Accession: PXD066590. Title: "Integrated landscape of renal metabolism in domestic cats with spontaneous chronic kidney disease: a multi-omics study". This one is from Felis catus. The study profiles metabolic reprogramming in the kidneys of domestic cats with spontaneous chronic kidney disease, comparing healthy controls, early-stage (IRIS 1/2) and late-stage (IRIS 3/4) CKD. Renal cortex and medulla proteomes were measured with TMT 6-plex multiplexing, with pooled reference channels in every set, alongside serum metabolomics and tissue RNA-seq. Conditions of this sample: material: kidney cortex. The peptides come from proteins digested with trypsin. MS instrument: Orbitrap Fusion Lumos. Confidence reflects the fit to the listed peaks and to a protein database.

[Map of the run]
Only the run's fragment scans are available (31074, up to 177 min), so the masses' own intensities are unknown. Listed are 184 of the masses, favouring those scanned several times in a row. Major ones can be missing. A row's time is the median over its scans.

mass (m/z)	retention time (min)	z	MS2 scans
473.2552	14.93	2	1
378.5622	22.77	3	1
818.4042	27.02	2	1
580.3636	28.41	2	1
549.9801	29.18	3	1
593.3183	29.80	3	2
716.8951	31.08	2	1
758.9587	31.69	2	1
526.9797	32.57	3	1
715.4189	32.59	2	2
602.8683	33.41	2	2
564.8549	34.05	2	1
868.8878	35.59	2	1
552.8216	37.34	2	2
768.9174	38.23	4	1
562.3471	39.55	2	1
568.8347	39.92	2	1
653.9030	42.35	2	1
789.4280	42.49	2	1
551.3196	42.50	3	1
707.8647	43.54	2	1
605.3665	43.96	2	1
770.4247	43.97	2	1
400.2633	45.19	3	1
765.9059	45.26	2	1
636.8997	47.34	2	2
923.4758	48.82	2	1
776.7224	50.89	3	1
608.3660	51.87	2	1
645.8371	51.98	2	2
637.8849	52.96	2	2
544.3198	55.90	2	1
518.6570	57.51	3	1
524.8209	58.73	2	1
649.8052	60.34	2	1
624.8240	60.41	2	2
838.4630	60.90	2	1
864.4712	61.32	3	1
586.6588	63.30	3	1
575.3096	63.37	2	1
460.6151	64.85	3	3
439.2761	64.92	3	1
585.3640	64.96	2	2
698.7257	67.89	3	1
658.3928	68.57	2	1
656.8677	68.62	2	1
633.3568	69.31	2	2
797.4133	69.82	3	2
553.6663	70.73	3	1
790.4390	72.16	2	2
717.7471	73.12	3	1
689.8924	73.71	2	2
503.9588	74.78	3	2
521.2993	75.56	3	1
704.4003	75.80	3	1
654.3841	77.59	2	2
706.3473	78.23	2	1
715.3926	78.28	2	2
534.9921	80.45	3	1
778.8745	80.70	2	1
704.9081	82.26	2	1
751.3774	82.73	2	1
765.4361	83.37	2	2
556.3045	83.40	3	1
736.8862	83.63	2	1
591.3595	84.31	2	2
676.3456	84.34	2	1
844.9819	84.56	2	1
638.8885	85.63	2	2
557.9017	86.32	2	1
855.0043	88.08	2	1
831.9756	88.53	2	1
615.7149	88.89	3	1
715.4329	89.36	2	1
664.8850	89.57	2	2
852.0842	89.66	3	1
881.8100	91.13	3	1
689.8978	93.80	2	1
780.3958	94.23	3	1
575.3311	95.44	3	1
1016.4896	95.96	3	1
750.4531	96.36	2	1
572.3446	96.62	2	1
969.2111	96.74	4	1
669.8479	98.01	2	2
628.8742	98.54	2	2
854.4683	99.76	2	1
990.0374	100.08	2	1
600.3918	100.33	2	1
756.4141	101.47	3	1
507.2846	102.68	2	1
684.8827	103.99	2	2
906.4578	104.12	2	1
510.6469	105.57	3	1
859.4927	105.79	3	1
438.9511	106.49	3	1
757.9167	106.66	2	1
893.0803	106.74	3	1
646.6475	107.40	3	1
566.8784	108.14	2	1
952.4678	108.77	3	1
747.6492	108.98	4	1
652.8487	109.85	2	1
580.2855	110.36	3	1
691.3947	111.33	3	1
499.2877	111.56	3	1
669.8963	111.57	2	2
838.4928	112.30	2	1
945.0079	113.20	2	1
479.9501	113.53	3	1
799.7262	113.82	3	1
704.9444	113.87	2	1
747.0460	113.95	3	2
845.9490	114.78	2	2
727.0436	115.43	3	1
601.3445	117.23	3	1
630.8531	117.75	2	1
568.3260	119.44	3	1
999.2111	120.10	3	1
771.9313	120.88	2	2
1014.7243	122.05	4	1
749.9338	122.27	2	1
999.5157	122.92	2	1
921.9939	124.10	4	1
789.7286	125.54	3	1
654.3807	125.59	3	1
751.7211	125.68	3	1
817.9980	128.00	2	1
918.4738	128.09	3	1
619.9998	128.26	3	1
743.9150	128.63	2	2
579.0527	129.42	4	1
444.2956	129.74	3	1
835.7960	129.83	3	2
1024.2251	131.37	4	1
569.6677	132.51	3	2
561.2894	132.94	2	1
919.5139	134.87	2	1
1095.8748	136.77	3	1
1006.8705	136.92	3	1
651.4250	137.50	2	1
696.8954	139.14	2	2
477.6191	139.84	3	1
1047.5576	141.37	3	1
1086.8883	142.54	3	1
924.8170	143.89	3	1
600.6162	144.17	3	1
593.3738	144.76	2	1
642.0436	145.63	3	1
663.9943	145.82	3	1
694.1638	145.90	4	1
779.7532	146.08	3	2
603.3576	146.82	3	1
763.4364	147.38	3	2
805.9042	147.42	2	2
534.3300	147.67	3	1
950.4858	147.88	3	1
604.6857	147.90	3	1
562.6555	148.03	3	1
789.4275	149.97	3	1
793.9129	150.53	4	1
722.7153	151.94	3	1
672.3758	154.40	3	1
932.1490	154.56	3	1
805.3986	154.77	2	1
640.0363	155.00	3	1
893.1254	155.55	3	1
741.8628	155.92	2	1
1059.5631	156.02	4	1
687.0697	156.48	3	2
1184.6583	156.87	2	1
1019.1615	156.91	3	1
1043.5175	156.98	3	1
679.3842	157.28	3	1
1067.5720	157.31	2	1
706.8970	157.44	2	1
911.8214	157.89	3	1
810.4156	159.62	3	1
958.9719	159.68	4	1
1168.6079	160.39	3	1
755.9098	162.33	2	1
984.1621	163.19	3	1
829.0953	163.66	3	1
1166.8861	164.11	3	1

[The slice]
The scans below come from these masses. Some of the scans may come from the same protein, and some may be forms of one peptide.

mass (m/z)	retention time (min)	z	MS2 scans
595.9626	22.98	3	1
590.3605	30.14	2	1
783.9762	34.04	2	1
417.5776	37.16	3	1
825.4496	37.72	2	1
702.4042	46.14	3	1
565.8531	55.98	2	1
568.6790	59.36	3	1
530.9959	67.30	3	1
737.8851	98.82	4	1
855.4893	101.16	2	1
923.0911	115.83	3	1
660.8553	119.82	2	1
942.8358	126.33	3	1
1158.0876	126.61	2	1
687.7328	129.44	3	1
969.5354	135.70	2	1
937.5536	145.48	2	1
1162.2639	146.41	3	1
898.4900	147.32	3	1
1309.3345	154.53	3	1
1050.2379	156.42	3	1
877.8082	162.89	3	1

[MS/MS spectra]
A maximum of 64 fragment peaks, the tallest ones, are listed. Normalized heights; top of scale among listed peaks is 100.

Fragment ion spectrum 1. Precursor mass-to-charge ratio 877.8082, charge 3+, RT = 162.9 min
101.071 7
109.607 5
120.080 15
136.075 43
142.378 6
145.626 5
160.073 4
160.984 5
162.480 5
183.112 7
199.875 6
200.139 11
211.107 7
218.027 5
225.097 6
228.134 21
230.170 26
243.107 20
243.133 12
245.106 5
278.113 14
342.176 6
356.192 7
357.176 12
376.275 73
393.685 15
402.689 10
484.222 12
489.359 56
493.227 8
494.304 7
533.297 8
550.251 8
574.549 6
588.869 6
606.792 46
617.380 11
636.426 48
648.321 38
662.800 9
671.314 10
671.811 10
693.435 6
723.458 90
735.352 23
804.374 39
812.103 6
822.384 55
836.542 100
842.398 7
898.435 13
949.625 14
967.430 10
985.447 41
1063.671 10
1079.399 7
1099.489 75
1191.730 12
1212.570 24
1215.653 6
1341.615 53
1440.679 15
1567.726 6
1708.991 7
Suggested sequence: (+229.16)-TMADSSYNLEVQNILSFLK(+229.16) [99%]
Protein: PH domain-containing protein (FERMT2, A0ABI7WSM4)
Peak assignments: immonium Q at 101.071, immonium F at 120.080, immonium Y at 136.075, NL-CO internal at 200.139, NL internal at 228.134, tag ion at 230.170, QN internal at 243.107, LE internal at 243.133, YN internal at 278.113, VQN internal at 342.176, QNI internal at 356.192, NLE internal at 357.176, y1 at 376.275, y2 at 489.359, b3 at 533.297, y3 at 636.426, b4 at 648.321, y4 at 723.458, b5 at 735.352, b6-H2O at 804.374, b6 at 822.384, y5 at 836.542, y6 at 949.625, b7-H2O at 967.430, b7 at 985.447, y7 at 1063.671, b8 at 1099.489, y8 at 1191.730, b9 at 1212.570, b10 at 1341.615, b11 at 1440.679

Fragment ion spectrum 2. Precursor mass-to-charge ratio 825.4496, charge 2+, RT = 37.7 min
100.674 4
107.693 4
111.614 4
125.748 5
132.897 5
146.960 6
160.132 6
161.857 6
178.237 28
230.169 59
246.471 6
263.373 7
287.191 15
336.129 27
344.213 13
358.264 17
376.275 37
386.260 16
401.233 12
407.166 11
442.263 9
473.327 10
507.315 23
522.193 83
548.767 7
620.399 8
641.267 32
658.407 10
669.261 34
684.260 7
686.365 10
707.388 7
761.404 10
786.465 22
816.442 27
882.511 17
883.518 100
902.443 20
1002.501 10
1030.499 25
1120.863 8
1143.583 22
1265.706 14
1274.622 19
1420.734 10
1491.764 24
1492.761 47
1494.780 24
Suggested sequence: (+229.16)-GGGPTSSEQIMK(+229.16) [99%]
Protein: Bcl-2 Bcl-2 homology region 1-3 domain-containing protein (BAX, A0ABI7Y836)
Peak assignments: tag ion at 230.169, b1 at 287.191, b2 at 344.213, y1-H2O at 358.264, y1 at 376.275, b3 at 401.233, y2 at 507.315, y3 at 620.399, b6 at 686.365, precursor-H2O++ at 816.442, b8 at 902.443, a9 at 1002.501, b9 at 1030.499, b10 at 1143.583, b11 at 1274.622

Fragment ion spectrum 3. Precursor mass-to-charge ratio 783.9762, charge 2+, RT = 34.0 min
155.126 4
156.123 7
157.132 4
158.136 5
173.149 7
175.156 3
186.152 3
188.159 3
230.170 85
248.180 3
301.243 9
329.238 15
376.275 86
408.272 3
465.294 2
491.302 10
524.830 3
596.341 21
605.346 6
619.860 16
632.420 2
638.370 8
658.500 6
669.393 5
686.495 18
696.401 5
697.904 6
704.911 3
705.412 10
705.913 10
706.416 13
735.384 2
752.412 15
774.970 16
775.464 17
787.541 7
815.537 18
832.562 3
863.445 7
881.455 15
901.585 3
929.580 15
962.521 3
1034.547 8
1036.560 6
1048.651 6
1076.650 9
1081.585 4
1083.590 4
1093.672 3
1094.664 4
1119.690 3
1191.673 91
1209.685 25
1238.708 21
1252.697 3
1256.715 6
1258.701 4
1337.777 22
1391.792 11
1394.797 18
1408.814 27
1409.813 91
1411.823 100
Suggested sequence: (+229.16)-VK(+229.16)ENFDK(+229.16) [99%]
Protein: Retinol binding protein 4 (RBP4, M5AXY1)
Peak assignments: tag ion at 230.170, a1 at 301.243, b1 at 329.238, y1 at 376.275, b4++ at 465.294, y2 at 491.302, b6++ at 596.341, y6++ at 619.860, y3 at 638.370, a2 at 658.500, b2 at 686.495, y4-NH3 at 735.384, y4 at 752.412, precursor-H2O++ at 774.970, precursor-NH3++ at 775.464, a3 at 787.541, b3 at 815.537, y5-H2O at 863.445, y5 at 881.455, a4 at 901.585, b4 at 929.580, a5 at 1048.651, b5 at 1076.650, b6 at 1191.673, y6 at 1238.708

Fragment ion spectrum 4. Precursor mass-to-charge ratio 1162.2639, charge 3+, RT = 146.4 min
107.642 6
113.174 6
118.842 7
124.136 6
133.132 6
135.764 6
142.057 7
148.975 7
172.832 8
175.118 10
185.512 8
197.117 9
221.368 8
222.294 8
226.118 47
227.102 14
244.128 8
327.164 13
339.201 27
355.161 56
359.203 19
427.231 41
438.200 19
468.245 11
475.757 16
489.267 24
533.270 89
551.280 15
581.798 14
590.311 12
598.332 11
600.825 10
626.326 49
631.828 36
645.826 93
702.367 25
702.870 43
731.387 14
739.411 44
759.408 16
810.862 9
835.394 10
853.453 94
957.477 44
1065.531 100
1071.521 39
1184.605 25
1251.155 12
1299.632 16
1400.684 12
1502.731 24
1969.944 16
Suggested sequence: (+229.16)-MQHLNPDPQLIPEQITTDINPEC(+57.02)LVSPR [99%]
Protein: PH domain-containing protein (FERMT2, A0ABI7WSM4)
Peak assignments: y1 at 175.118, PQ internal at 226.118, PE internal at 227.102, PQL internal at 339.201, PEQ internal at 355.161, y3 at 359.203, b5++ at 427.231, PDPQ internal at 438.200, IPEQ internal at 468.245, b6++ at 475.757, b2 at 489.267, b7++ at 533.270, PDPQL internal at 551.280, b8++ at 581.798, a3 at 598.332, b3 at 626.326, b9++ at 645.826, b10++ at 702.367, y6 at 731.387, b4 at 739.411, b5 at 853.453, y8 at 957.477, b7 at 1065.531, y9 at 1071.521, y10 at 1184.605, y11 at 1299.632, y12 at 1400.684

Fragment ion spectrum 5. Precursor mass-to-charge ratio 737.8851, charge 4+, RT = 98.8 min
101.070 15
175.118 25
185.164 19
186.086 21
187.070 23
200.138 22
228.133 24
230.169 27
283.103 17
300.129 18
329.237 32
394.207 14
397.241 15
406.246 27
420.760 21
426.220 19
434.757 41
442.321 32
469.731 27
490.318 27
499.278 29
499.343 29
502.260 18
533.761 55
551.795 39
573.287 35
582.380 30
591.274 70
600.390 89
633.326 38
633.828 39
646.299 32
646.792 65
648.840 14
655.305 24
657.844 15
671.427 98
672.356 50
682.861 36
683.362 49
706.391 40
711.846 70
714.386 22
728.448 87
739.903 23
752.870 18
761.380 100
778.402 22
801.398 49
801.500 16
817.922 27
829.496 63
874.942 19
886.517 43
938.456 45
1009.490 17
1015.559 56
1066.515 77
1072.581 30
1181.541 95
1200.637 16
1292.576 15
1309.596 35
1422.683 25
Suggested sequence: (+229.16)-VLGTAGTGEGQNIVLQN(+0.98)GAHEVFNHR [99%]
Protein: Enoyl reductase (ER) domain-containing protein (CRYZ, A0ABI7XTE9)
Peak assignments: immonium Q at 101.070, y1 at 175.118, GQ internal at 186.086, GE internal at 187.070, NI-CO internal at 200.138, NI internal at 228.133, tag ion at 230.169, GQN internal at 300.129, b1 at 329.237, y3 at 426.220, b2 at 442.321, y7++ at 469.731, b3 at 499.343, y9++ at 533.761, y4 at 573.287, b4-H2O at 582.380, y10++ at 591.274, b4 at 600.390, y11-H2O++ at 646.299, y11-NH3++ at 646.792, y11++ at 655.305, b5 at 671.427, y5 at 672.356, y12++ at 711.846, b6 at 728.448, y13-NH3++ at 752.870, y13++ at 761.380, y6 at 801.398, a7 at 801.500, y14++ at 817.922, b7 at 829.496, y15++ at 874.942, b8 at 886.517, y7 at 938.456, y8 at 1009.490, b9 at 1015.559, y9 at 1066.515, b10 at 1072.581, y10 at 1181.541, b11 at 1200.637, y11-NH3 at 1292.576, y11 at 1309.596, y12 at 1422.683

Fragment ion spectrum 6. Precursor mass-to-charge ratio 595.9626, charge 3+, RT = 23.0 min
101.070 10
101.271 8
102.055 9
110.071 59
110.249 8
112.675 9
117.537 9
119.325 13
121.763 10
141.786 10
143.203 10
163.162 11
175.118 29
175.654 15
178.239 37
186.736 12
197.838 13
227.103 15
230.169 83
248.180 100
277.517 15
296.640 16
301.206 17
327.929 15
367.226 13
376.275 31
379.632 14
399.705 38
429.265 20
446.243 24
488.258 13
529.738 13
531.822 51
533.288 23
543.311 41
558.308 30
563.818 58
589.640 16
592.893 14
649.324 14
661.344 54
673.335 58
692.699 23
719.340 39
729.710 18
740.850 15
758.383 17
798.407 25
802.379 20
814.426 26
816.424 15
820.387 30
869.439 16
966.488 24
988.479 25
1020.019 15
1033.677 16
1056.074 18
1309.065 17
Suggested sequence: (+229.16)-EESSGTPAHQMNLR [99%]
Protein: PH domain-containing protein (FERMT2, A0ABI7WSM4)
Peak assignments: immonium Q at 101.070, immonium E at 102.055, immonium H at 110.071, y1 at 175.118, tag ion at 230.169, y6++ at 399.705, b2 at 488.258, y4 at 533.288, y5 at 661.344, b5 at 719.340, y6 at 798.407, b6-H2O at 802.379, b6 at 820.387, y7 at 869.439, y8 at 966.488, b8 at 988.479

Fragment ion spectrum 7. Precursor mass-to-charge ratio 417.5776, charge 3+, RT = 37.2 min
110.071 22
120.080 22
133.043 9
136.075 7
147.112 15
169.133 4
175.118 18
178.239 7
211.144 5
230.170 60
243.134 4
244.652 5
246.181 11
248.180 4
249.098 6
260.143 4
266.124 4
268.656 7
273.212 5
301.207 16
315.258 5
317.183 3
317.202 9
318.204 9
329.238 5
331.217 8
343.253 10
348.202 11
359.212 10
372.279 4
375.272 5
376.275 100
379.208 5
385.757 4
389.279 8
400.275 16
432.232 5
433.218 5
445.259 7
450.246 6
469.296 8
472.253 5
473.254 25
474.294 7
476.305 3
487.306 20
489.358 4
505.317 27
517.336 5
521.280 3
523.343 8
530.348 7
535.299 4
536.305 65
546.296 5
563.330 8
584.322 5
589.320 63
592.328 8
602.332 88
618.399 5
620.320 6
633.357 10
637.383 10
Suggested sequence: (+229.16)-AVSDIC(+57.02)K(+229.16) [98%]
Protein: PH domain-containing protein (FERMT2, A0ABI7WSM4)
Peak assignments: immonium C(cam) at 133.043, tag ion at 230.170, y2-NH3++ at 260.143, y2++ at 268.656, a1 at 273.212, b1 at 301.207, a2 at 372.279, y1 at 376.275, b2 at 400.275, b3-H2O at 469.296, b3 at 487.306, y2 at 536.305, b4-H2O at 584.322, b4 at 602.332

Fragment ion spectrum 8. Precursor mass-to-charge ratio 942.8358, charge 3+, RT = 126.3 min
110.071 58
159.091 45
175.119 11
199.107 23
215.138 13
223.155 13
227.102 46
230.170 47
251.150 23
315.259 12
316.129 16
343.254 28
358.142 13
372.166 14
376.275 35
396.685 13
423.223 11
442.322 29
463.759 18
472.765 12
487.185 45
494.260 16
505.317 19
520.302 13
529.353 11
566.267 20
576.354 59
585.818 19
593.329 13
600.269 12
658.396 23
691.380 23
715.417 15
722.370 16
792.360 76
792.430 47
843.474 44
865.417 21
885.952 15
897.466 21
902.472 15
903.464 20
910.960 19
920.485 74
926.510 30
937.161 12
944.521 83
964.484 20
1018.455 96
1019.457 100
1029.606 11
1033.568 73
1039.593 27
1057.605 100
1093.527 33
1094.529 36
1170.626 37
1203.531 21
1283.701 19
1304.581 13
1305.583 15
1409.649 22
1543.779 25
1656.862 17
Suggested sequence: (+229.16)-LVSEGQTLPEMEIHLQTDAEK(+229.16) [99%]
Protein: Histidine kinase/HSP90-like ATPase domain-containing protein (TRAP1, A0ABI7WSF0)
Peak assignments: immonium H at 110.071, PE-CO internal at 199.107, TL internal at 215.138, IH-CO internal at 223.155, PE internal at 227.102, tag ion at 230.170, IH internal at 251.150, a1 at 315.259, b1 at 343.254, PEM internal at 358.142, y1 at 376.275, b2 at 442.322, PEME internal at 487.185, y2 at 505.317, b3 at 529.353, y3 at 576.354, y8++ at 585.818, PEMEI internal at 600.269, b4 at 658.396, y4 at 691.380, b5 at 715.417, y5 at 792.430, b6 at 843.474, b14++ at 897.466, y6-H2O at 902.472, y6-NH3 at 903.464, y6 at 920.485, b7-H2O at 926.510, precursor-NH3+++ at 937.161, b7 at 944.521, a8 at 1029.606, y7 at 1033.568, b8-H2O at 1039.593, b8 at 1057.605, y8 at 1170.626, b10 at 1283.701, b12 at 1543.779, b13 at 1656.862

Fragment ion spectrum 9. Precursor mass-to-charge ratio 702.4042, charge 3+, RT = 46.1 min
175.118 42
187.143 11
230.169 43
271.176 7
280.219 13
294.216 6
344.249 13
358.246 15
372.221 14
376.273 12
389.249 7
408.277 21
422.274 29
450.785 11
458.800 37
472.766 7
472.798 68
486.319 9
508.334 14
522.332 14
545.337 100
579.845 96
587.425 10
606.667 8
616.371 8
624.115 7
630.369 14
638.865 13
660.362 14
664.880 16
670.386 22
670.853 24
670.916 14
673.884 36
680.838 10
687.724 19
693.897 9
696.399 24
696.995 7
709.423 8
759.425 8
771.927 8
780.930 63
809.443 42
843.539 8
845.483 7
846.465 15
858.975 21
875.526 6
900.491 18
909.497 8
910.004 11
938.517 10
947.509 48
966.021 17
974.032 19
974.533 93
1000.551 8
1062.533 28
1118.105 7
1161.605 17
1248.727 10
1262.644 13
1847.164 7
Suggested sequence: (+229.16)-K(+229.16)QQTVDTSVDGVTIR [99%]
Protein: Inter-alpha-trypsin inhibitor heavy chain H1 (ITIH1, A0ABI8AD18)
Peak assignments: y1 at 175.118, tag ion at 230.169, y2-NH3 at 271.176, b1++ at 294.216, b2++ at 358.246, y3-NH3 at 372.221, y3 at 389.249, b3++ at 422.274, b4++ at 472.798, b5++ at 522.332, y5 at 545.337, b6++ at 579.845, b1 at 587.425, b7++ at 630.369, y6 at 660.362, b8-H2O++ at 664.880, b8++ at 673.884, precursor-H2O+++ at 696.399, y7 at 759.425, b10-H2O++ at 771.927, b10++ at 780.930, b11++ at 809.443, b3 at 843.539, y8 at 846.465, b12++ at 858.975, b13-H2O++ at 900.491, b13++ at 909.497, b13++ isotope at 910.004, y9 at 947.509, y10 at 1062.533, y11 at 1161.605, y12 at 1262.644

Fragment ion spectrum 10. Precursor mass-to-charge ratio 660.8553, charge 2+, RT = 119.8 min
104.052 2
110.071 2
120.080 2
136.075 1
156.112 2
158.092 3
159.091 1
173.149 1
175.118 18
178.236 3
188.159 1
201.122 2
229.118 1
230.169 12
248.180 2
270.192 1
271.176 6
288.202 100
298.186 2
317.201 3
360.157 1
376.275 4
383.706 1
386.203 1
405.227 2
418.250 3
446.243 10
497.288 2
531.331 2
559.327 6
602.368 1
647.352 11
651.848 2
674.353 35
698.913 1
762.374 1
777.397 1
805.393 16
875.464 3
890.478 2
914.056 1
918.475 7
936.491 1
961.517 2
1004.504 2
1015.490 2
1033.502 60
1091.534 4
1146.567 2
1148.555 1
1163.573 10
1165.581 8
Suggested sequence: (+229.16)-SELDMLDIR [99%]
Protein: Annexin (ANXA6, A0ABI7Y8N5)
Peak assignments: immonium M at 104.052, y1-NH3 at 158.092, y1 at 175.118, LD-CO internal at 201.122, LD internal at 229.118, tag ion at 230.169, y2-H2O at 270.192, y2-NH3 at 271.176, y2 at 288.202, b1 at 317.201, LDM internal at 360.157, y3-NH3 at 386.203, a2 at 418.250, b2 at 446.243, a3 at 531.331, b3 at 559.327, y5 at 647.352, precursor-H2O++ at 651.848, b4 at 674.353, y6 at 762.374, a5 at 777.397, b5 at 805.393, y7 at 875.464, a6 at 890.478, b6 at 918.475, y8 at 1004.504, b7-H2O at 1015.490, b7 at 1033.502

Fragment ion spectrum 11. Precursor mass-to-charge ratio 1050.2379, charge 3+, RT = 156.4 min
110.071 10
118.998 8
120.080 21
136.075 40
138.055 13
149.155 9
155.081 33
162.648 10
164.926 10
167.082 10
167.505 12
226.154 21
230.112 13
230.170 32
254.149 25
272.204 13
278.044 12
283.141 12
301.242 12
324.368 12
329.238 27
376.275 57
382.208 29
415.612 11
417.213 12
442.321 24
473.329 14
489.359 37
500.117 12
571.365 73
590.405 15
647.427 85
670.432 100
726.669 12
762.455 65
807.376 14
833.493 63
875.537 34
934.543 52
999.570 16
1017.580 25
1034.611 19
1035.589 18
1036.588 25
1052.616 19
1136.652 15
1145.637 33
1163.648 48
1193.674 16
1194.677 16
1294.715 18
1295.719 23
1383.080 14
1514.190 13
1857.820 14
Suggested sequence: (+229.16)-VLEVYTTQPGVQFYTGNFLDGTLK(+229.16) [99%]
Protein: Aldose 1-epimerase (GALM, A0ABI7YSR3)
Peak assignments: immonium F at 120.080, immonium Y at 136.075, PG internal at 155.081, TQ internal at 230.112, tag ion at 230.170, PGV internal at 254.149, QPG internal at 283.141, a1 at 301.242, b1 at 329.238, y1 at 376.275, QPGV internal at 382.208, b2 at 442.321, y2 at 489.359, b3 at 571.365, y3 at 590.405, y4 at 647.427, b4 at 670.432, y5 at 762.455, b5 at 833.493, y6 at 875.537, b6 at 934.543, b7-H2O at 1017.580, b7 at 1035.589, y8 at 1136.652, b8-H2O at 1145.637, b8 at 1163.648, y9 at 1193.674, y9 isotope at 1194.677, y10 at 1294.715, y10 isotope at 1295.719

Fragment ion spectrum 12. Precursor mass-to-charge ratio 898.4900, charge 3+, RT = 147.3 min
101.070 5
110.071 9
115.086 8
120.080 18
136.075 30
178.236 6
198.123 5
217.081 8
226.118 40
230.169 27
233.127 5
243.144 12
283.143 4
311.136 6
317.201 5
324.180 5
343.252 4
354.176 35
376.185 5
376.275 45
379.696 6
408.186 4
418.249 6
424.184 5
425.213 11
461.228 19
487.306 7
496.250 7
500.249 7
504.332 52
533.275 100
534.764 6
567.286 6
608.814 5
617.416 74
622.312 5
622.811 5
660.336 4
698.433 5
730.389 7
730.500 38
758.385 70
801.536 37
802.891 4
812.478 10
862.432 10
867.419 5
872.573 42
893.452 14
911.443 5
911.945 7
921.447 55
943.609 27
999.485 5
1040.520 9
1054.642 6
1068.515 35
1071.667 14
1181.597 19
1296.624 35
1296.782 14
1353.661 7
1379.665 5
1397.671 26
Suggested sequence: (+229.16)-STDPQYFLDTPQQAAAILQK(+229.16) [99%]
Protein: Hydroxypyruvate isomerase (putative) (HYI, A0ABI8AF89)
Peak assignments: immonium Q at 101.070, immonium F at 120.080, immonium Y at 136.075, PQ-CO internal at 198.123, TD internal at 217.081, PQ internal at 226.118, tag ion at 230.169, YF-CO internal at 283.143, YF internal at 311.136, b1 at 317.201, PQQ internal at 354.176, FLD internal at 376.185, y1 at 376.275, b2 at 418.249, PQQA internal at 425.213, y2-NH3 at 487.306, PQQAA internal at 496.250, y2 at 504.332, b3 at 533.275, PQQAAA internal at 567.286, y3 at 617.416, a5 at 730.389, y4 at 730.500, b5 at 758.385, y5 at 801.536, y6 at 872.573, a6 at 893.452, b6 at 921.447, y7 at 943.609, a7 at 1040.520, y8-NH3 at 1054.642, b7 at 1068.515, y8 at 1071.667, b8 at 1181.597, b9 at 1296.624, y10 at 1296.782, b10-H2O at 1379.665, b10 at 1397.671

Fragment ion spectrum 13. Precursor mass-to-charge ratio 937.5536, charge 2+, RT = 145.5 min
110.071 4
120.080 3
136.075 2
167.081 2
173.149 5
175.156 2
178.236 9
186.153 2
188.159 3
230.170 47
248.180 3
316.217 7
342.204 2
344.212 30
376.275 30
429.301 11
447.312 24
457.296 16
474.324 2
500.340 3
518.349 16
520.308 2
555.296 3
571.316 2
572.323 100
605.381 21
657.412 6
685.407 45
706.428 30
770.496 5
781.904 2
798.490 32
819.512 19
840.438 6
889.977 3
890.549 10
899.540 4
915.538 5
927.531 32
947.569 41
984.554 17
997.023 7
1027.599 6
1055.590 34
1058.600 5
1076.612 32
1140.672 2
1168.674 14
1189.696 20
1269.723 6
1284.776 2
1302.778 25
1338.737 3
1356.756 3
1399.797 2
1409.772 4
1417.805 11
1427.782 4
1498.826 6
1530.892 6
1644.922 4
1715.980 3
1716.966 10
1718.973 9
Suggested sequence: (+229.16)-NLDLLEGAITSAAK(+229.16) [99%]
Protein: Pantetheinase (VNN1, A0ABI7XA64)
Peak assignments: tag ion at 230.170, a1 at 316.217, LDL internal at 342.204, b1 at 344.212, y1 at 376.275, a2 at 429.301, y2 at 447.312, b2 at 457.296, y3-H2O at 500.340, y3 at 518.349, b3-NH3 at 555.296, b3 at 572.323, y4 at 605.381, a4 at 657.412, b4 at 685.407, y5 at 706.428, a5 at 770.496, b5 at 798.490, y6 at 819.512, y7 at 890.549, a6 at 899.540, b6 at 927.531, y8 at 947.569, b7 at 984.554, a8 at 1027.599, b8 at 1055.590, y9-H2O at 1058.600, y9 at 1076.612, b9 at 1168.674, y10 at 1189.696, b10 at 1269.723, y11-H2O at 1284.776, y11 at 1302.778, b11-H2O at 1338.737, b11 at 1356.756, y12-H2O at 1399.797, b12-H2O at 1409.772, y12 at 1417.805, b12 at 1427.782, b13 at 1498.826, y13 at 1530.892

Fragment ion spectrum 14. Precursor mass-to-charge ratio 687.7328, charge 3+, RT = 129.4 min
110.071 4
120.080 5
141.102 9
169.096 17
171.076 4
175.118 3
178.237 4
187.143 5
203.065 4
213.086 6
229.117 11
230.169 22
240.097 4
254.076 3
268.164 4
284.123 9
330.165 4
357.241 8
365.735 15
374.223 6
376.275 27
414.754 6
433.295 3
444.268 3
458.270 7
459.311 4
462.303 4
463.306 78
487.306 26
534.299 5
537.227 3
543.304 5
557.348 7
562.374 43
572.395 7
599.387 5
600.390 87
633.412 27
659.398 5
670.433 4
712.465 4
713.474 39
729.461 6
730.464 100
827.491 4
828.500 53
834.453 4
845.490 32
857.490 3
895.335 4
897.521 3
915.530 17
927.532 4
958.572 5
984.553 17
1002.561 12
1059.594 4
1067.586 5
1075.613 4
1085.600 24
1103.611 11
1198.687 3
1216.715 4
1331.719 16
Suggested sequence: (+229.16)-GSLLIDSSTIDPAVSK(+229.16) [99%]
Protein: 3-hydroxyisobutyrate dehydrogenase (HIBADH, A0ABI7XB76)
Peak assignments: PA-CO internal at 141.102, PA internal at 169.096, DS internal at 203.065, DP internal at 213.086, ID internal at 229.117, tag ion at 230.169, PAV internal at 268.164, DPA internal at 284.123, TID internal at 330.165, y5++ at 365.735, b2 at 374.223, y1 at 376.275, a3 at 459.311, y2 at 463.306, b3 at 487.306, y3 at 562.374, a4 at 572.395, b4 at 600.390, y4 at 633.412, b5 at 713.474, y5 at 730.464, b6 at 828.500, y6 at 845.490, b7-H2O at 897.521, b7 at 915.530, y7 at 958.572, b8-H2O at 984.553, b8 at 1002.561, a9 at 1075.613, b9-H2O at 1085.600, b9 at 1103.611, b10-H2O at 1198.687, b11 at 1331.719

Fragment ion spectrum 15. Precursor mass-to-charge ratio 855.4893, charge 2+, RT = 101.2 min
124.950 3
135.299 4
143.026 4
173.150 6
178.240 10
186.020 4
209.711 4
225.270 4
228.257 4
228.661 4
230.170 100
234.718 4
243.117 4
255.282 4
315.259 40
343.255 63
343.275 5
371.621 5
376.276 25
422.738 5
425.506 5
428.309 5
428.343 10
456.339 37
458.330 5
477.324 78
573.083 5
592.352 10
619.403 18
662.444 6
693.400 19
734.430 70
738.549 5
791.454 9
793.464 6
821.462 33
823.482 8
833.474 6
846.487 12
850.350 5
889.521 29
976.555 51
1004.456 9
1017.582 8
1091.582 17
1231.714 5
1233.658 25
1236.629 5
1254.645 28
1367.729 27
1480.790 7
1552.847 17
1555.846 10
Suggested sequence: (+229.16)-IIYDSPVTDTK(+229.16) [99%]
Protein: Acyl-CoA synthetase short-chain family member 3, mitochondrial (ACSS3, A0ABI7XHX6)
Peak assignments: tag ion at 230.170, a1 at 315.259, b1 at 343.255, y1 at 376.276, a2 at 428.343, b2 at 456.339, y2 at 477.324, y3 at 592.352, b3 at 619.403, y4 at 693.400, b4 at 734.430, a5 at 793.464, b5 at 821.462, precursor-H2O++ at 846.487, y6 at 889.521, y7 at 976.555, b7 at 1017.582, y8 at 1091.582, b9 at 1233.658, y9-H2O at 1236.629, y9 at 1254.645, y10 at 1367.729

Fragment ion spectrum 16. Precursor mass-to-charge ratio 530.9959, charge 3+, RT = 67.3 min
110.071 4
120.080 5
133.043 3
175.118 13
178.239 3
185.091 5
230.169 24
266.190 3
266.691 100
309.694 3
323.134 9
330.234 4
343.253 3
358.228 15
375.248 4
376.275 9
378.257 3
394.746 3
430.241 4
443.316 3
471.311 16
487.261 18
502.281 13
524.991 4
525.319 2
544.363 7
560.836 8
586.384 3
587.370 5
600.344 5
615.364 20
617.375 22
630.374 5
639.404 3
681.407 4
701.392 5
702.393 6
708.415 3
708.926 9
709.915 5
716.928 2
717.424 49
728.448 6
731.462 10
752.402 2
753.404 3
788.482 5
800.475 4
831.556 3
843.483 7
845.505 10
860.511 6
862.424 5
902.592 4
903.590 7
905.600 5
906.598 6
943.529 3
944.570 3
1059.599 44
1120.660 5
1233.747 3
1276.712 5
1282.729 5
Suggested sequence: (+229.16)-QIFLGGVDK(+229.16)R [99%]
Protein: ADP/ATP translocase (SLC25A4, A0ABI7VVB8)
Peak assignments: immonium F at 120.080, y1 at 175.118, tag ion at 230.169, y2++ at 266.691, a1 at 330.234, b1 at 358.228, a2 at 443.316, b2 at 471.311, precursor-H2O+++ at 524.991, precursor-NH3+++ at 525.319, y8++ at 560.836, y9++ at 617.375, y3-NH3 at 630.374, b9++ at 708.926, b4 at 731.462, b5 at 788.482, y6-NH3 at 843.483, b6 at 845.505, y6 at 860.511, b7 at 944.570, b8 at 1059.599, y8 at 1120.660, y9 at 1233.747
Probable co-eluting peptide: (+229.16)-NTGIIC(+57.02)TIGPASR, 3+, precursor 530.29. Ions: y4 at 430.241, y5 at 487.261, b3 at 502.281, y6 at 600.344, b4 at 615.364, y7 at 701.392, b5 at 728.448

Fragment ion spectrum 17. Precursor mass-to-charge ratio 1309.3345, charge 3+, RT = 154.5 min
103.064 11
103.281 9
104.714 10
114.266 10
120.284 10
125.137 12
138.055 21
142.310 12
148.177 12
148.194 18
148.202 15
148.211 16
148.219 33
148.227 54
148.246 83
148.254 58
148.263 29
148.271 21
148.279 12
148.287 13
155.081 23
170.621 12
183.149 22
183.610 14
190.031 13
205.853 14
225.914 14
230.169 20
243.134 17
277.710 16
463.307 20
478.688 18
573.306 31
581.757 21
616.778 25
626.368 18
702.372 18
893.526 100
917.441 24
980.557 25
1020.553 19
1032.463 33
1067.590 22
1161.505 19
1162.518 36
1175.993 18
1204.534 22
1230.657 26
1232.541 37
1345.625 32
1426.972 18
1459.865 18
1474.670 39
Suggested sequence: (+229.16)-LDDQSEDEALELEGPLITPGSGSIYSSPGLYSK(+229.16) [90%]
Protein: PH domain-containing protein (FERMT2, A0ABI7WSM4)
Peak assignments: tag ion at 230.169, y2 at 463.307, b3 at 573.306, y3 at 626.368, y6 at 893.526, b6 at 917.441, y7 at 980.557, b7 at 1032.463, y8 at 1067.590, b8 at 1161.505, y9 at 1230.657, b9 at 1232.541, b10 at 1345.625, b11 at 1474.670

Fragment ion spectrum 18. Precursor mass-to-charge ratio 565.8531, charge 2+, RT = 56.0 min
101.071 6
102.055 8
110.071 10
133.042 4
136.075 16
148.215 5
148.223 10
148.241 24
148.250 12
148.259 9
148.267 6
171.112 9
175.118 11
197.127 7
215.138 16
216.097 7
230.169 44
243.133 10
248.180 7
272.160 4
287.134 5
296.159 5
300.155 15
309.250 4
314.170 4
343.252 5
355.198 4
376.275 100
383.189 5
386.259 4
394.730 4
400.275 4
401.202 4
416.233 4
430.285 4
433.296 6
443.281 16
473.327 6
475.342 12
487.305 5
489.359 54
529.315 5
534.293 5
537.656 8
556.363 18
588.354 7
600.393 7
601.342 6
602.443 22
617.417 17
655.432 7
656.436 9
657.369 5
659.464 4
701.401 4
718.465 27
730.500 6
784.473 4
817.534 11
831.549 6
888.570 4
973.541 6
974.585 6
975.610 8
Suggested sequence: ELASQLIK(+229.16) [99%]
Protein: Inter-alpha-trypsin inhibitor heavy chain H1 (ITIH1, A0ABI8AD18)
Peak assignments: immonium Q at 101.071, a1 at 102.055, a2 at 215.138, tag ion at 230.169, b2 at 243.133, LAS internal at 272.160, ASQ internal at 287.134, b3-H2O at 296.159, b3 at 314.170, y1 at 376.275, b4-H2O at 383.189, b4 at 401.202, y2 at 489.359, y3 at 602.443, y4 at 730.500, y5 at 817.534, y6 at 888.570

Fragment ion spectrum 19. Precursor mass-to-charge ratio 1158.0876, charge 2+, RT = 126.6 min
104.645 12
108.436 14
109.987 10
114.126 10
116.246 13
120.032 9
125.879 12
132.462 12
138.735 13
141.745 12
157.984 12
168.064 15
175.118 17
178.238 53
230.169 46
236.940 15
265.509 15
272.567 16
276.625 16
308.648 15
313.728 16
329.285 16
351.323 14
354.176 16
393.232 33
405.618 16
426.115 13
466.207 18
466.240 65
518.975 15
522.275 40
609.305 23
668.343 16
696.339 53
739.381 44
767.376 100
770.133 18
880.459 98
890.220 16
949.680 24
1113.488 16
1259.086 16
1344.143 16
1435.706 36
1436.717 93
Suggested sequence: (+229.16)-YESSALPAGQLTSLSDYAGR [90%]
Protein: Histidine kinase/HSP90-like ATPase domain-containing protein (TRAP1, A0ABI7WSF0)
Peak assignments: y1 at 175.118, tag ion at 230.169, PAGQ internal at 354.176, b1 at 393.232, y4 at 466.240, b2 at 522.275, b3 at 609.305, a4 at 668.343, b4 at 696.339, a5 at 739.381, b5 at 767.376, b6 at 880.459, y14 at 1435.706

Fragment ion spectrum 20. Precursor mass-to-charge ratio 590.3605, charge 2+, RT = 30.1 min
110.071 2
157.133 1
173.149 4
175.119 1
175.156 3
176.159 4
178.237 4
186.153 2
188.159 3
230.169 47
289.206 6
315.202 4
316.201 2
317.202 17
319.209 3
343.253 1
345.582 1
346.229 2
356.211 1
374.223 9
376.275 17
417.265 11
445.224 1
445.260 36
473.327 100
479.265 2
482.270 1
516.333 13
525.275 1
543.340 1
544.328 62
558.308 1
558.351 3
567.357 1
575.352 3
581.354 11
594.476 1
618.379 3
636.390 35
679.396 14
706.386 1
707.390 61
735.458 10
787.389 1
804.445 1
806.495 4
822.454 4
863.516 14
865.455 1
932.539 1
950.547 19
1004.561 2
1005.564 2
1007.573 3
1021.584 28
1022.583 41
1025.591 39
Suggested sequence: (+229.16)-SGAVYPK(+229.16) [99%]
Protein: Aldose 1-epimerase (GALM, A0ABI7YSR3)
Peak assignments: tag ion at 230.169, a1 at 289.206, b1 at 317.202, a2 at 346.229, b2-H2O at 356.211, b2 at 374.223, y1 at 376.275, a3 at 417.265, b3 at 445.260, y2 at 473.327, a4 at 516.333, b4 at 544.328, precursor-H2O++ at 581.354, y3-H2O at 618.379, y3 at 636.390, a5 at 679.396, b5 at 707.390, y4 at 735.458, b6 at 804.445, y5 at 806.495, y6 at 863.516

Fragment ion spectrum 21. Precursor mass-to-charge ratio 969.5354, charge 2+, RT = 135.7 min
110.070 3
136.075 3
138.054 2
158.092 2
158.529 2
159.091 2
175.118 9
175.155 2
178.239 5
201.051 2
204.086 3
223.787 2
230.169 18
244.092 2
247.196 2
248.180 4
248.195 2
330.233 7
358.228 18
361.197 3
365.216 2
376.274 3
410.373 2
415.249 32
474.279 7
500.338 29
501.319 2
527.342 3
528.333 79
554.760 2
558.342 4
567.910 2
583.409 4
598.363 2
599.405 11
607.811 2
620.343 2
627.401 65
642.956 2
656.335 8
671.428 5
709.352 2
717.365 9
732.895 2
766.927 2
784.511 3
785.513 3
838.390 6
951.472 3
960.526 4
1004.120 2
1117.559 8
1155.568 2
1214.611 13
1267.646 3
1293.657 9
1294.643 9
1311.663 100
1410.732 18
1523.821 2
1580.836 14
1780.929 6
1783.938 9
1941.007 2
Suggested sequence: (+229.16)-QGIVPPGLTENELWR [99%]
Protein: Sideroflexin-1 (SFXN1, A0ABI7ZSE8)
Peak assignments: y1-NH3 at 158.092, immonium W at 159.091, y1 at 175.118, tag ion at 230.169, EN internal at 244.092, a1 at 330.233, b1 at 358.228, y2 at 361.197, PPGL internal at 365.216, b2 at 415.249, y3 at 474.279, a3 at 500.338, b3 at 528.333, a4 at 599.405, y10++ at 607.811, b4 at 627.401, y11++ at 656.335, y5 at 717.365, precursor-H2O++ at 960.526, y9 at 1117.559, y10 at 1214.611, y11-H2O at 1293.657, y11-NH3 at 1294.643, y11 at 1311.663, y12 at 1410.732, y13 at 1523.821, y14 at 1580.836
Probable co-eluting peptide: (+229.16)-TVAGIIVEPIQSEGGDNHASDDFFR, 3+, precursor 968.48. Ions: b3 at 501.319, b4 at 558.342, b5 at 671.428, b6 at 784.511

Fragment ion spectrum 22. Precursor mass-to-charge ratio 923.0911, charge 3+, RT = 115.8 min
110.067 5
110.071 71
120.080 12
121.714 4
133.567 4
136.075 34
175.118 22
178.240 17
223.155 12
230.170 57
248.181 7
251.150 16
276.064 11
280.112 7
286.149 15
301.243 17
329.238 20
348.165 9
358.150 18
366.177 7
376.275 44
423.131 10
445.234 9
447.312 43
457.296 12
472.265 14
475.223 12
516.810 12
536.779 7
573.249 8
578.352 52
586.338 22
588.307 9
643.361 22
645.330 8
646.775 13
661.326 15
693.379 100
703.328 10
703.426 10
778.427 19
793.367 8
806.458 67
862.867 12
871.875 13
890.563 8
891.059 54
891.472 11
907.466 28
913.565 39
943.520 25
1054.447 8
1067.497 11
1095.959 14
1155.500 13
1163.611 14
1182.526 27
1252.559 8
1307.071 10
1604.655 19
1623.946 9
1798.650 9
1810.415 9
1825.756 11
Suggested sequence: (+229.16)-VQEGYTC(+57.02)DC(+57.02)FDGYHLDMAK(+229.16) [99%]
Protein: Latent transforming growth factor beta binding protein 1 (LTBP1, A0ABI7WTN2)
Peak assignments: immonium H at 110.071, immonium F at 120.080, immonium Y at 136.075, HL-CO internal at 223.155, tag ion at 230.170, HL internal at 251.150, C(+57.02)D internal at 276.064, a1 at 301.243, b1 at 329.238, GYH internal at 358.150, HLD internal at 366.177, y1 at 376.275, DC(+57.02)F internal at 423.131, y2 at 447.312, b2 at 457.296, y6++ at 472.265, y3 at 578.352, b3 at 586.338, b4 at 643.361, y4 at 693.379, y11++ at 793.367, y5 at 806.458, b6 at 907.466, y6 at 943.520, y15-NH3++ at 1054.447, b7 at 1067.497, y8 at 1163.611, b8 at 1182.526, b11 at 1604.655

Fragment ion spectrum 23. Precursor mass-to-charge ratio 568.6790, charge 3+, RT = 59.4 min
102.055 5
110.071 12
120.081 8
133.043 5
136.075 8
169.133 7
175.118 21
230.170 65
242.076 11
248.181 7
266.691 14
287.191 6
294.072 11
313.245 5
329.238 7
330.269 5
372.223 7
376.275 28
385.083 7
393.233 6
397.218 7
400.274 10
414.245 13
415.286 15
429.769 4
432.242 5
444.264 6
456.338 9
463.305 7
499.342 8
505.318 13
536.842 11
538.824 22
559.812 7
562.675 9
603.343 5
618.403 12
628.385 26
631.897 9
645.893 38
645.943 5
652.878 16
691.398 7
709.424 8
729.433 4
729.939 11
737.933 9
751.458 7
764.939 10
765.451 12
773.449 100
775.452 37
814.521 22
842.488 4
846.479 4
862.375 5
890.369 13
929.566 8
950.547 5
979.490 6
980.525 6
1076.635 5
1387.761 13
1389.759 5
Suggested sequence: (+229.16)-GIVEFASK(+229.16)PAAR [99%]
Protein: RRM domain-containing protein (SFPQ, A0ABI7ZG06)
Peak assignments: immonium E at 102.055, immonium F at 120.081, y1 at 175.118, tag ion at 230.170, b1 at 287.191, y4-NH3 at 397.218, b2 at 400.274, y4 at 414.245, y6++ at 429.769, b3 at 499.342, y8++ at 538.824, precursor-H2O+++ at 562.675, y9++ at 603.343, b4 at 628.385, b8++ at 645.893, y10++ at 652.878, y11++ at 709.424, b10++ at 729.939, b11++ at 765.451, b5 at 775.452, y7 at 929.566, y8 at 1076.635

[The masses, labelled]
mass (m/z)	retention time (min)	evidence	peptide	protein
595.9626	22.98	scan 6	(+229.16)-EESSGTPAHQMNLR	FERMT2
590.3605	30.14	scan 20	(+229.16)-SGAVYPK(+229.16)	GALM
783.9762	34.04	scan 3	(+229.16)-VK(+229.16)ENFDK(+229.16)	RBP4
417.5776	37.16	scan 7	(+229.16)-AVSDIC(+57.02)K(+229.16)	FERMT2
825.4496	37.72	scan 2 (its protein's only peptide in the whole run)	(+229.16)-GGGPTSSEQIMK(+229.16)	BAX (rests on one peptide)
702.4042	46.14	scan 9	(+229.16)-K(+229.16)QQTVDTSVDGVTIR	ITIH1
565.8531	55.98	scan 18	ELASQLIK(+229.16)	ITIH1
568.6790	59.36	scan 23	(+229.16)-GIVEFASK(+229.16)PAAR	SFPQ
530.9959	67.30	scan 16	(+229.16)-QIFLGGVDK(+229.16)R	SLC25A4
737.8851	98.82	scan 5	(+229.16)-VLGTAGTGEGQNIVLQN(+0.98)GAHEVFNHR	CRYZ
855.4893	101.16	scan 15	(+229.16)-IIYDSPVTDTK(+229.16)	ACSS3
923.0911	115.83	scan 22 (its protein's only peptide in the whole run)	(+229.16)-VQEGYTC(+57.02)DC(+57.02)FDGYHLDMAK(+229.16)	LTBP1 (rests on one peptide)
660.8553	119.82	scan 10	(+229.16)-SELDMLDIR	ANXA6
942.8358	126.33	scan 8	(+229.16)-LVSEGQTLPEMEIHLQTDAEK(+229.16)	TRAP1
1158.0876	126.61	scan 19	(+229.16)-YESSALPAGQLTSLSDYAGR	TRAP1
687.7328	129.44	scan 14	(+229.16)-GSLLIDSSTIDPAVSK(+229.16)	HIBADH
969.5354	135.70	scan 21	(+229.16)-QGIVPPGLTENELWR	SFXN1
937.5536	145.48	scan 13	(+229.16)-NLDLLEGAITSAAK(+229.16)	VNN1
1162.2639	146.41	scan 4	(+229.16)-MQHLNPDPQLIPEQITTDINPEC(+57.02)LVSPR	FERMT2
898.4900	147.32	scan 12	(+229.16)-STDPQYFLDTPQQAAAILQK(+229.16)	HYI
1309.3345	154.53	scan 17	(+229.16)-LDDQSEDEALELEGPLITPGSGSIYSSPGLYSK(+229.16)	FERMT2
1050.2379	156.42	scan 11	(+229.16)-VLEVYTTQPGVQFYTGNFLDGTLK(+229.16)	GALM
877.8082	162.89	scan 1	(+229.16)-TMADSSYNLEVQNILSFLK(+229.16)	FERMT2

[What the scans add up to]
- Scans 1, 4, 6, 7 and 17: 5 peptides of PH domain-containing protein (FERMT2, A0ABI7WSM4). These scans cover residues 122-128, 155-187, 411-424 and 479-525 of its 633 residues.
- Scans 8 and 19: 2 peptides of Histidine kinase/HSP90-like ATPase domain-containing protein (TRAP1, A0ABI7WSF0). These scans cover residues 145-165 and 484-503 of its 718 residues.
- Scans 9 and 18: 2 peptides of Inter-alpha-trypsin inhibitor heavy chain H1 (ITIH1, A0ABI8AD18). These scans cover residues 39-53 and 214-221 of its 910 residues.
- Scans 11 and 20: 2 peptides of Aldose 1-epimerase (GALM, A0ABI7YSR3). These scans cover residues 318-341 and 344-350 of its 392 residues.